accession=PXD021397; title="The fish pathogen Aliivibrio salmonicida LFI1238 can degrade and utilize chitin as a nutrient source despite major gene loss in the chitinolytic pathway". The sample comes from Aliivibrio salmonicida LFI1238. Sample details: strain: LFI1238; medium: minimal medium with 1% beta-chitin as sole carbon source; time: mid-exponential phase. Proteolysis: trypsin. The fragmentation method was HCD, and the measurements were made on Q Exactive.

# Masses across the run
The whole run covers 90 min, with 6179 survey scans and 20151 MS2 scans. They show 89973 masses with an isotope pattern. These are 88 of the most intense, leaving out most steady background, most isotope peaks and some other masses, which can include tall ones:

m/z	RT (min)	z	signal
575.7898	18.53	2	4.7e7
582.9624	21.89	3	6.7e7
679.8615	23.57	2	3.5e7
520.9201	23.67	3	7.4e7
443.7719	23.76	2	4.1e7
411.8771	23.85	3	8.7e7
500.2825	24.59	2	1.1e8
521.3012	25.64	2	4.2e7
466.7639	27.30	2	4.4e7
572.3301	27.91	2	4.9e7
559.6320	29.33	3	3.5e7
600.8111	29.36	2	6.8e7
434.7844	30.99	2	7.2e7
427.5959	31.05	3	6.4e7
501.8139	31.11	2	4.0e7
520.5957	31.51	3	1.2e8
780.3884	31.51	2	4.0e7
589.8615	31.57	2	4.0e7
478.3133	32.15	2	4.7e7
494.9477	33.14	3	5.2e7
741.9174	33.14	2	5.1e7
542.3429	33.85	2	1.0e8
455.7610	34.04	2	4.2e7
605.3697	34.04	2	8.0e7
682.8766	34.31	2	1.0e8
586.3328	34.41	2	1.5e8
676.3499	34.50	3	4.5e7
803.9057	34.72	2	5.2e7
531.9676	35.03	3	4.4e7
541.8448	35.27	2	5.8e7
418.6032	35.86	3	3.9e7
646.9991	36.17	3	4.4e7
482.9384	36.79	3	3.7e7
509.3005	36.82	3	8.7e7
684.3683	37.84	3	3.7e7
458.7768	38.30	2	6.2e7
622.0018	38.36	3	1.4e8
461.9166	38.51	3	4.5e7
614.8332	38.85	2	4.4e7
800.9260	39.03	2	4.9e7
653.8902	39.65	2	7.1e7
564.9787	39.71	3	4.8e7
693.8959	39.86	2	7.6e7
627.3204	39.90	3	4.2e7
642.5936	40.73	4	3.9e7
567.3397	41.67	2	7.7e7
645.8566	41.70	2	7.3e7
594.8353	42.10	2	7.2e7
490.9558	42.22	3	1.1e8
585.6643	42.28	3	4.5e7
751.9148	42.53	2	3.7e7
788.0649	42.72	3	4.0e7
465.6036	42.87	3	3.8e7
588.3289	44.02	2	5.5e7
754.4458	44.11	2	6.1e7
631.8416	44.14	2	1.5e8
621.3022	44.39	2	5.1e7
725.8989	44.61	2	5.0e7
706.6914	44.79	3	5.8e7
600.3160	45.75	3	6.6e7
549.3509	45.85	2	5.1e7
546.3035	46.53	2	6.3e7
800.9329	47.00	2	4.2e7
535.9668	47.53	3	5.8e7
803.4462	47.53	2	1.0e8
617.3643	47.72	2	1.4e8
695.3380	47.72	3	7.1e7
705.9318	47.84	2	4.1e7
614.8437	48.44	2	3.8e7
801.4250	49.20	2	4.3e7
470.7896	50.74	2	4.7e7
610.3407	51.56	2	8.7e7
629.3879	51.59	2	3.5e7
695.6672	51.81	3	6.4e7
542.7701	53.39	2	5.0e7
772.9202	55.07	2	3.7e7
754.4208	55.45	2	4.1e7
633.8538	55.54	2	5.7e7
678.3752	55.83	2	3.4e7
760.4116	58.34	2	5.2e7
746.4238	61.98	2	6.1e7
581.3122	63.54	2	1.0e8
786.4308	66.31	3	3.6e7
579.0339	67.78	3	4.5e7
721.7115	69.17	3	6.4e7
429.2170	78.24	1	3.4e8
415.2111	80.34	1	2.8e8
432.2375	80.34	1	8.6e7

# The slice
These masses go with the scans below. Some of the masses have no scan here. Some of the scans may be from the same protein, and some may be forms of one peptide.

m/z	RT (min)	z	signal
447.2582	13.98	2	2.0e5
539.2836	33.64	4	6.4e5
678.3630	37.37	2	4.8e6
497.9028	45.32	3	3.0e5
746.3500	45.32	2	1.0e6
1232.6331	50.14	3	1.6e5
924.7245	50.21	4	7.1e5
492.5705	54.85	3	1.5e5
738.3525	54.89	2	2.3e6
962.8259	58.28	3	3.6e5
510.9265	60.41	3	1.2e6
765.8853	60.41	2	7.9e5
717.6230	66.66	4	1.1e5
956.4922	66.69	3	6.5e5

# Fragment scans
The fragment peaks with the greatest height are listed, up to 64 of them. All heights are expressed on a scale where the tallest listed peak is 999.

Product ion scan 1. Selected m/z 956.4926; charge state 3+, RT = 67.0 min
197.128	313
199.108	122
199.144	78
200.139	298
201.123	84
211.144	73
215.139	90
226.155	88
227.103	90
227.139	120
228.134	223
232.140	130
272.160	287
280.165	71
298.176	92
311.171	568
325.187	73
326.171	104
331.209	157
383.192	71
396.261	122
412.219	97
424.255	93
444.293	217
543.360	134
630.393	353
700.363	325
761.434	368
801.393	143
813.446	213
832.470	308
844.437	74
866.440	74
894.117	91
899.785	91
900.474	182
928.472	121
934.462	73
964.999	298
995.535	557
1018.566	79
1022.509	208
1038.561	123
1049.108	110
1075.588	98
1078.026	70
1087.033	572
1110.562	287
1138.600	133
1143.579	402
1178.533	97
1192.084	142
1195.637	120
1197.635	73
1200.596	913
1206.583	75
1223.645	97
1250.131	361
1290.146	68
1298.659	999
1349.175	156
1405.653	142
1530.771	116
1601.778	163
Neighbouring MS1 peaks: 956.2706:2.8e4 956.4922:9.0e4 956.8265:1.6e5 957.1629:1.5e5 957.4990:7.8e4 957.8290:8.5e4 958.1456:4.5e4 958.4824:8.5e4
Ions assigned: 1298.659: y23 2+; 1200.596: y21 2+; 1087.033: y19 2+; 311.171: internal-PVN; 995.535: y9; 1143.579: y20 2+; 761.434: y7; 1250.131: y22 2+; 630.393: y6; 197.128: internal-PV; 832.470: y8; 964.999: y17 2+; 200.139: internal-NI-CO; 272.160: b3; 1110.562: y10; 228.134: internal-NI; 444.293: y4; 1022.509: y18 2+; 900.474: y16 2+; 331.209: y3; 1349.175: y24 2+; 1192.084: y21-NH3 2+; 543.360: y5; 232.140: y2; 199.108: internal-TP; 1530.771: y14; 412.219: internal-TPVN; 1223.645: y11; 424.255: internal-PVNI; 298.176: internal-TPV; 899.785: y24 3+; 215.139: internal-IT; 280.165: internal-TPV-H2O; 1078.026: y19-H2O 2+; 1290.146: y23-NH3 2+
Ranking: {"GITPVNIEDELRGSYLDYAMSVIVGR": 0.99}

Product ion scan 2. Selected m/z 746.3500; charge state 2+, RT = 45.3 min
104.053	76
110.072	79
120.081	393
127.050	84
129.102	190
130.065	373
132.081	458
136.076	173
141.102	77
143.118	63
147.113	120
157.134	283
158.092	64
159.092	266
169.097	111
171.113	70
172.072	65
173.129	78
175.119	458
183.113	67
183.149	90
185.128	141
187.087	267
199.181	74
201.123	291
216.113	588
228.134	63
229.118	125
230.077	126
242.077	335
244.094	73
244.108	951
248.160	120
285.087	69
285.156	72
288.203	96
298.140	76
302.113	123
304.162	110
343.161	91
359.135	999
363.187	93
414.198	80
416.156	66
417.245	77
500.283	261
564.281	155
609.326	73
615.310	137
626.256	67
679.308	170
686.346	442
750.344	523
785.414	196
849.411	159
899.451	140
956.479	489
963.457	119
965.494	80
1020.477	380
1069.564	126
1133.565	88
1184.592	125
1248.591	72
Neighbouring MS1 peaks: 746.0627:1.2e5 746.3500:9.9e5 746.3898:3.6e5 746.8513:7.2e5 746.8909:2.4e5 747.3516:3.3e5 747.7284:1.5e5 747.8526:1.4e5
Ions assigned: 359.135: b3; 244.108: b2; 216.113: a2; 750.344: y6; 956.479: y9-CH4SO; 175.119: y1; 686.346: y6-CH4SO; 1020.477: y9; 201.123: internal-DL-CO; 159.092: imm(W); 500.283: y4-CH4SO; 785.414: y7-CH4SO; 679.308: y5; 849.411: y7; 564.281: y4; 615.310: y5-CH4SO; 1069.564: y10-CH4SO; 1184.592: y11-CH4SO; 229.118: internal-DL; 302.113: internal-WD; 963.457: y8; 304.162: y2; 1133.565: y10; 417.245: y3; 104.053: imm(M); 285.156: internal-LGN; 1248.591: y11; 171.113: internal-LG; 626.256: b6-NH3; 172.072: internal-GN; 158.092: y1-NH3; 143.118: internal-LG-CO
Ranking: {"GWDLGNVADM(+15.99)LER": 0.99}

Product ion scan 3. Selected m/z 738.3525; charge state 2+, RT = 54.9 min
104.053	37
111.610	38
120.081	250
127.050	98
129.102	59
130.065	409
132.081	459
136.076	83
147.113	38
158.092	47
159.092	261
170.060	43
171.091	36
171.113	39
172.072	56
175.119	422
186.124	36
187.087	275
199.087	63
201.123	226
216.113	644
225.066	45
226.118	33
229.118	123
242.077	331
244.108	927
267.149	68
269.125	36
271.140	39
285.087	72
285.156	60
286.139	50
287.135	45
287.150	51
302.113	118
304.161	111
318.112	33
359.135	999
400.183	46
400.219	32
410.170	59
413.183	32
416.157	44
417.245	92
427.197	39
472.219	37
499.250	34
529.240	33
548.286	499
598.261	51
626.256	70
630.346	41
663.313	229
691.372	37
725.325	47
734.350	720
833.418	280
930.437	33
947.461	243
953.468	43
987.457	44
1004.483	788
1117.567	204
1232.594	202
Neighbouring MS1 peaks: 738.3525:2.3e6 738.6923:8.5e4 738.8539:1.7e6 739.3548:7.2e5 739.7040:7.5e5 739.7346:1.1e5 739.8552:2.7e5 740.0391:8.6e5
Against scan 2, the neutral mass is about 16.00 Da lighter. The peaks in common include that scan's b2, b3, y1, y2 and y3. Moved by the same mass: that scan's y4 to 548.286, y5 to 663.313, y6 to 734.350, y7 to 833.418, y8 to 947.461.
Ions assigned: 359.135: b3; 244.108: b2; 1004.483: y9; 734.350: y6; 216.113: a2; 548.286: y4; 175.119: y1; 833.418: y7; 159.092: imm(W); 947.461: y8; 663.313: y5; 201.123: internal-DL-CO; 1117.567: y10; 1232.594: y11; 229.118: internal-DL; 302.113: internal-WD; 304.161: y2; 417.245: y3; 626.256: b6-NH3; 285.156: internal-LGN; 172.072: internal-GN; 286.139: internal-DLG; 725.325: b7-NH3; 158.092: y1-NH3; 400.183: internal-DLGN; 287.135: y2-NH3; 987.457: y9-NH3; 171.113: internal-LG; 271.140: internal-GNV; 104.053: imm(M); 472.219: b4; 930.437: y8-NH3; 529.240: b5; 318.112: internal-ADM; 400.219: y3-NH3
Ranking: {"GWDLGNVADMLER": 0.99}

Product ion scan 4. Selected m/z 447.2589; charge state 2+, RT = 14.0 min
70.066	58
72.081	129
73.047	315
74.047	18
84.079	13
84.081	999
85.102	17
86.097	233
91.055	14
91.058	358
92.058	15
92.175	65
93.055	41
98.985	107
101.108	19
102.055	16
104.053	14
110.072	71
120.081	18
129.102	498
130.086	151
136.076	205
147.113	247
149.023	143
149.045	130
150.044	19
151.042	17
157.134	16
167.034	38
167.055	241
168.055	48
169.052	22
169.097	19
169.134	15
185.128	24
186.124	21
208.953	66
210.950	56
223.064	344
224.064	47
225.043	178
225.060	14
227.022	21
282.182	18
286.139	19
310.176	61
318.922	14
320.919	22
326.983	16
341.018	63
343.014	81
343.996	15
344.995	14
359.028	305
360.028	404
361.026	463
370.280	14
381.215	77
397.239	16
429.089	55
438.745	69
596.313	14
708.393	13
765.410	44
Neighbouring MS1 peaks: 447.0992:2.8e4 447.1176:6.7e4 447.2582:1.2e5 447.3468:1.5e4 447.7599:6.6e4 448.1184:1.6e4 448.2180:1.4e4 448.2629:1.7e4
Ions assigned: 84.081: imm(K-NH3); 129.102: y1-H2O; 147.113: y1; 86.097: imm(L/I); 136.076: imm(Y); 130.086: y1-NH3; 72.081: imm(V); 381.215: y3; 438.745: precursor-NH3 2+; 310.176: y2; 765.410: y7; 186.124: b2; 101.108: a1; 169.097: b2-NH3; 282.182: b3-NH3; 708.393: y6
Ranking: {"KGIVDAYK": 0.99}

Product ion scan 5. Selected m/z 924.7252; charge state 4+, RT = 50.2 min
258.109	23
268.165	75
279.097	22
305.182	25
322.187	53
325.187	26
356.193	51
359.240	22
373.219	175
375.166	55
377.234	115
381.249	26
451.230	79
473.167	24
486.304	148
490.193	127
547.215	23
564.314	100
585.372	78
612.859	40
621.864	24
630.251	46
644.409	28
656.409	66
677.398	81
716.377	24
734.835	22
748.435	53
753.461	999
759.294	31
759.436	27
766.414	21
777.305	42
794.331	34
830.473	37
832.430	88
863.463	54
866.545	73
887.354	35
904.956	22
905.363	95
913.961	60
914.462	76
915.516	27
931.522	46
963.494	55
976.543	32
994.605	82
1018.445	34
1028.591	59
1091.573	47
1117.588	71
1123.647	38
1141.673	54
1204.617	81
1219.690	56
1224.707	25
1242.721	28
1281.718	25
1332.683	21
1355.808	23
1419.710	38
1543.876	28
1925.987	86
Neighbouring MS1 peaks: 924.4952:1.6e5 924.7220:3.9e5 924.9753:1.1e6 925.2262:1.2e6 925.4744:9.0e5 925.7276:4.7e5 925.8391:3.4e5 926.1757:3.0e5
Ions assigned: 753.461: y7; 373.219: y3; 486.304: y4; 490.193: internal-PNYD; 377.234: y7 2+; 564.314: b5; 832.430: b15 2+; 1925.987: b17; 994.605: y9; 677.398: b6; 451.230: b4; 585.372: y5; 914.462: b16 2+ M+1; 268.165: internal-PAV; 866.545: y8; 656.409: y6; 913.961: b16 2+; 375.166: internal-PNY; 963.494: b17 2+; 863.463: b8; 748.435: b7; 322.187: b3; 356.193: y3-NH3; 1091.573: b10; 1123.647: y10; 976.543: b9; 381.249: internal-IPAV; 1281.718: y12; 716.377: b13-H2O 2+; 258.109: internal-EQ; 547.215: internal-PNYDG; 279.097: internal-DY; 904.956: b16-H2O 2+
Ranking: {"IAHELLADLDKETVDYVPNYDGTEQIPAVLPTR": 0.99}

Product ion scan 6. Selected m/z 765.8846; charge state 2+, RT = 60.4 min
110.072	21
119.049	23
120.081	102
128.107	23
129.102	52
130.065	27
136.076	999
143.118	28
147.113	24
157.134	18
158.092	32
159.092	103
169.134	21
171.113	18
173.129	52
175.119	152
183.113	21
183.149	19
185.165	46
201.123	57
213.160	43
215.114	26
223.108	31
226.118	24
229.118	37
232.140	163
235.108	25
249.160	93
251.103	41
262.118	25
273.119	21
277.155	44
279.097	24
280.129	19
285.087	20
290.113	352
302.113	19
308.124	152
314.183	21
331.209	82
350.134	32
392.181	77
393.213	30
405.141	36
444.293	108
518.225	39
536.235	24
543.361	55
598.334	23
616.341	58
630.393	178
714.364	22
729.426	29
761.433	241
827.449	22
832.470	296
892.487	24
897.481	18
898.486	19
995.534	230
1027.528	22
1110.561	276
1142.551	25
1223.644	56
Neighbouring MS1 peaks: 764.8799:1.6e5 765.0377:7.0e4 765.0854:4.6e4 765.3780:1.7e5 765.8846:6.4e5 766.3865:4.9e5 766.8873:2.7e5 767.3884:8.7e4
Relative to scan 1, this peptide measures about 1336.70 Da lighter. Recurring here: scan 1's y4, y5, y6, y7, y8, y9, y10 and y11.
Ions assigned: 136.076: imm(Y); 290.113: b3-H2O; 832.470: y8; 1110.561: y10; 761.433: y7; 995.534: y9; 630.393: y6; 232.140: y2; 308.124: b3; 175.119: y1; 444.293: y4; 249.160: internal-YL-CO; 331.209: y3; 392.181: internal-YLD; 201.123: internal-LD-CO; 1223.644: y11; 543.361: y5; 185.165: internal-VI-CO; 277.155: internal-YL; 213.160: internal-VI; 251.103: internal-SY; 518.225: b5-H2O; 229.118: internal-LD; 158.092: y1-NH3; 350.134: internal-DYA; 223.108: internal-SY-CO; 215.114: y2-NH3; 235.108: internal-YA; 536.235: b5; 279.097: internal-DY; 314.183: y3-NH3; 280.129: a3
Ranking: {"GSYLDYAMSVIVGR": 0.99}

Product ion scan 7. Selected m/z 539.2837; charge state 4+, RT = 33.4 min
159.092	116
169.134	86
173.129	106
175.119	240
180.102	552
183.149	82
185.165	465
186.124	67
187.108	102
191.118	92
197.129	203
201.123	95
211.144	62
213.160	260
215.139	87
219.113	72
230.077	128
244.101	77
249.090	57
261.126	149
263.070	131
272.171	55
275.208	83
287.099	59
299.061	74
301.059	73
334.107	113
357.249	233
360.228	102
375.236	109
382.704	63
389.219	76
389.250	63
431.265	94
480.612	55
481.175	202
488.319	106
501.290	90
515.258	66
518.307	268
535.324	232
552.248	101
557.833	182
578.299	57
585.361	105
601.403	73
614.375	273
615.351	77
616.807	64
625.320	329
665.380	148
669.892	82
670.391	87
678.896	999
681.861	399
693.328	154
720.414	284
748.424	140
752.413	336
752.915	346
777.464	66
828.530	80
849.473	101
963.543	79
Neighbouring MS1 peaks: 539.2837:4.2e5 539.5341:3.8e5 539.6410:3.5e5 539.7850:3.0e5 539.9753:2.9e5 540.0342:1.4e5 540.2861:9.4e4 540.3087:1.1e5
Ions assigned: 185.165: a2; 681.861: y11 2+; 625.320: y10 2+; 213.160: b2; 535.324: y4; 481.175: internal-FAM(+15.99)D; 693.328: b6; 159.092: imm(W); 334.107: internal-AM(+15.99)D; 360.228: b3; 431.265: b4; 275.208: y2; 963.543: y7; 389.219: internal-KPY; 777.464: y6; 616.807: y10-NH3 2+; 287.099: internal-GND; 578.299: b5
Ranking: {"VLFAM(+15.99)DVLGNDWNKPYKK": 0.99}

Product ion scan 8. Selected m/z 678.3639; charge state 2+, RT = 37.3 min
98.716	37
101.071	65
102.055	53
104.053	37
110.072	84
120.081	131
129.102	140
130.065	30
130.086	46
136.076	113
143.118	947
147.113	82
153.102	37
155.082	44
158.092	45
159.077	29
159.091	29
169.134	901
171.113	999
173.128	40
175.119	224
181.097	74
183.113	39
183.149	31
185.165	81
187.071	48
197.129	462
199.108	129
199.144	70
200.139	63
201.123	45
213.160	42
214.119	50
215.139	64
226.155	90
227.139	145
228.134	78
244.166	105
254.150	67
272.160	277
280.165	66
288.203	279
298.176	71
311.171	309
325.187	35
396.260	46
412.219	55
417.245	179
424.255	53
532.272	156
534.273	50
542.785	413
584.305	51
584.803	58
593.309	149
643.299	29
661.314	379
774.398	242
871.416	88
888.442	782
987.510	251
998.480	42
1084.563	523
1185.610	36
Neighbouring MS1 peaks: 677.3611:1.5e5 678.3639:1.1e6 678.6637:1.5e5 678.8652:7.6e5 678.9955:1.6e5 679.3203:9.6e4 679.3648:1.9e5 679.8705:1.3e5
Against scan 1, this peptide measures about 1511.74 Da lighter. Shared peaks include scan 1's b3. Moved by the same mass, divided by the ion's charge: that scan's y23 2+ to 542.785 (y9 2+ here), y24 2+ to 593.309 (y10 2+ here).
Ions assigned: 171.113: b2; 143.118: a2; 169.134: internal-PV-CO; 888.442: y7; 1084.563: y9; 197.129: internal-PV; 542.785: y9 2+; 661.314: y5; 311.171: internal-PVN; 288.203: y2; 272.160: b3; 987.510: y8; 774.398: y6; 175.119: y1; 417.245: y3; 532.272: y4; 593.309: y10 2+; 199.108: internal-TP; 244.166: a3; 871.416: y7-NH3; 228.134: internal-NI; 181.097: internal-TP-H2O; 298.176: internal-TPV; 254.150: b3-H2O; 280.165: internal-TPV-H2O; 215.139: internal-IT; 200.139: internal-NI-CO; 584.803: y10-H2O 2+ M+1; 412.219: internal-TPVN; 424.255: internal-PVNI; 102.055: imm(E); 584.305: y10-H2O 2+; 214.119: internal-VN; 534.273: y9-NH3 2+; 158.092: y1-NH3; 153.102: b2-H2O; 1185.610: y10; 643.299: y5-H2O
Ranking: {"GITPVNIEDELR": 0.99}

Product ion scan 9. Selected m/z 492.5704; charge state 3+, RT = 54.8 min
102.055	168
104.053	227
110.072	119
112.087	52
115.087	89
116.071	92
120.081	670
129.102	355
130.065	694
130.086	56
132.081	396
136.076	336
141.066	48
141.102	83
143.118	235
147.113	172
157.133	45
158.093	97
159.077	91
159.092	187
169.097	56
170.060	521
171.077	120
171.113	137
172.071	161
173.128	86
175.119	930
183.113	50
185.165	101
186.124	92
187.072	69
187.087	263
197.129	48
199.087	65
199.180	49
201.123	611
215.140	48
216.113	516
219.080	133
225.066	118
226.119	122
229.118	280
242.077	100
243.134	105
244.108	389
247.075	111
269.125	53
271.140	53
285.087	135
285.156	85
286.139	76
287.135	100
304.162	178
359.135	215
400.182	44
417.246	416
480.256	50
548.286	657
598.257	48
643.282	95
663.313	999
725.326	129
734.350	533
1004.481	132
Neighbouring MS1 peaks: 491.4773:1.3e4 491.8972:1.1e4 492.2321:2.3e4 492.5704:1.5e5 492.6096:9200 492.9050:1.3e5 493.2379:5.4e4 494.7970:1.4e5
The same neutral mass as scan 3, in a different charge state and at about the same time. Shared peaks include that scan's b3, y1, y2, y3, y4, y5, y6 and y9.
Ions assigned: 663.313: y5; 175.119: y1; 548.286: y4; 201.123: internal-DL-CO; 734.350: y6; 216.113: a2; 417.246: y3; 244.108: b2; 229.118: internal-DL; 143.118: internal-LG-CO; 104.053: imm(M); 359.135: b3; 159.092: imm(W); 304.162: y2; 102.055: imm(E); 172.071: internal-GN; 171.113: internal-LG; 219.080: internal-DM-CO; 1004.481: y9; 725.326: b7-NH3; 247.075: internal-DM; 243.134: internal-LE; 287.135: y2-NH3; 158.093: y1-NH3; 643.282: b6; 159.077: internal-AD-CO; 285.156: internal-LGN; 286.139: internal-DLG; 187.072: internal-AD; 271.140: internal-GNV; 112.087: imm(R-NH3); 215.140: internal-LE-CO; 400.182: internal-DLGN
Ranking: {"GWDLGNVADMLER": 0.99}

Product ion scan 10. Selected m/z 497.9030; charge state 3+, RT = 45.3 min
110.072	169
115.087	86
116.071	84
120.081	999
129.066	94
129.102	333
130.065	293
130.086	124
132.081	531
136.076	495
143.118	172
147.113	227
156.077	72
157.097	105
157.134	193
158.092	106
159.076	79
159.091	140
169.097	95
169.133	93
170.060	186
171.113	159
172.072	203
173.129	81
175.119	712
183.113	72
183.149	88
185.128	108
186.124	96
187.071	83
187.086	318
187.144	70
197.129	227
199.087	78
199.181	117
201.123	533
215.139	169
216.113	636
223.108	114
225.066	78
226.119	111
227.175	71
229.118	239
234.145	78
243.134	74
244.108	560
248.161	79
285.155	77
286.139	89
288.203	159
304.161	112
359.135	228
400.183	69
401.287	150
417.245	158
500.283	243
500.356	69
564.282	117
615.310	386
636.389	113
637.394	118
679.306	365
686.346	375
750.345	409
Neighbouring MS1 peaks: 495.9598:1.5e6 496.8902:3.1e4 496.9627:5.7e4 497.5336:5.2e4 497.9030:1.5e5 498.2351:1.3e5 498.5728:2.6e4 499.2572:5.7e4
The same neutral mass as scan 2, at another charge and at about the same time. Recurring here: that scan's b2, b3, y1, y2, y3, y4, y5 and y6.
Ions assigned: 175.119: y1; 216.113: a2; 244.108: b2; 750.345: y6; 615.310: y5-CH4SO; 686.346: y6-CH4SO; 679.306: y5; 500.283: y4-CH4SO; 359.135: b3; 417.245: y3; 159.091: imm(W); 564.282: y4; 304.161: y2; 158.092: y1-NH3; 286.139: internal-DLG; 285.155: internal-LGN; 400.183: internal-DLGN
Ranking: {"GWDLGNVADM(+15.99)LER": 0.99}

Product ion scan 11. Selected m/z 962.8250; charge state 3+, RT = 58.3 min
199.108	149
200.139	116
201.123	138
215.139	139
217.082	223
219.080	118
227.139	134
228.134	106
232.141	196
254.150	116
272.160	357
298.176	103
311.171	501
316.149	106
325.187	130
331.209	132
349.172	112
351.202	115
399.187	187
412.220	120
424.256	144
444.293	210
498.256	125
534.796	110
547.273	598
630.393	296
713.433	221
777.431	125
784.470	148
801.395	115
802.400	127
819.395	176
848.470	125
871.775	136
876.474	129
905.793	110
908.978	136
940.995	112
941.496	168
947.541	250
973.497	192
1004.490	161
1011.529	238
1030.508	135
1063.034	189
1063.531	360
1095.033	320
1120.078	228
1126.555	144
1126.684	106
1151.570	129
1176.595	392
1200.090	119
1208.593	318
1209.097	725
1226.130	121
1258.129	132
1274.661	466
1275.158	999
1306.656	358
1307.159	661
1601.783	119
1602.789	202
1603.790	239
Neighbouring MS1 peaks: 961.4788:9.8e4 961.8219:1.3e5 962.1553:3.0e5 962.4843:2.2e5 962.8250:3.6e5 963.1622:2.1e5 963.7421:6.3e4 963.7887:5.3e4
Ions assigned: 1275.158: y23-CH4SO 2+ M+1; 1209.097: y21 2+ M+1; 1307.159: y23 2+ M+1; 311.171: internal-PVN; 1274.661: y23-CH4SO 2+; 1176.595: y21-CH4SO 2+; 1063.531: y19-CH4SO 2+ M+1; 1306.656: y23 2+; 272.160: b3; 1095.033: y19 2+; 1208.593: y21 2+; 630.393: y6; 1011.529: y9; 713.433: y7-CH4SO; 444.293: y4; 232.141: y2; 1063.034: y19-CH4SO 2+; 784.470: y8-CH4SO; 1126.555: y10; 424.256: internal-PVNI; 1030.508: y18 2+; 331.209: y3; 1258.129: y22 2+; 1151.570: y20 2+; 848.470: y8; 777.431: y7; 1226.130: y22-CH4SO 2+; 412.220: internal-TPVN; 1200.090: y21-NH3 2+; 254.150: b3-H2O; 351.202: b4-H2O; 298.176: internal-TPV
Ranking: {"GITPVNIEDELRGSYLDYAM(+15.99)SVIVGR isolated at M+3": 0.98}

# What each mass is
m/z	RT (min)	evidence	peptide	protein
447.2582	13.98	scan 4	KGIVDAYK	gyrA
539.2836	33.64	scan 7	VLFAM(+15.99)DVLGNDWNKPYKK	gyrA
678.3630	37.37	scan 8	GITPVNIEDELR	gyrA
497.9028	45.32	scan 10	GWDLGNVADM(+15.99)LER	gyrA
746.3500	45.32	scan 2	GWDLGNVADM(+15.99)LER	gyrA
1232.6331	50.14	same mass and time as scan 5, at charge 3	IAHELLADLDKETVDYVPNYDGTEQIPAVLPTR	gyrA
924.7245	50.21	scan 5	IAHELLADLDKETVDYVPNYDGTEQIPAVLPTR	gyrA
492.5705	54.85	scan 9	GWDLGNVADMLER	gyrA
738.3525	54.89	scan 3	GWDLGNVADMLER	gyrA
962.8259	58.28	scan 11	GITPVNIEDELRGSYLDYAM(+15.99)SVIVGR isolated at M+3	gyrA
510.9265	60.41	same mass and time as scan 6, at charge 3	GSYLDYAMSVIVGR	gyrA
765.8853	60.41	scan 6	GSYLDYAMSVIVGR	gyrA
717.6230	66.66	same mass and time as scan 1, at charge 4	GITPVNIEDELRGSYLDYAMSVIVGR	gyrA
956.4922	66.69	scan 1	GITPVNIEDELRGSYLDYAMSVIVGR	gyrA

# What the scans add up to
- Scans 1, 2, 3, 4, 5, 6, 7, 8, 9, 10 and 11: 7 peptides of DNA gyrase subunit A (gyrA, B6EN41). These scans cover residues 13-38, 54-71, 136-168, 233-240 and 419-431 of its 885 residues.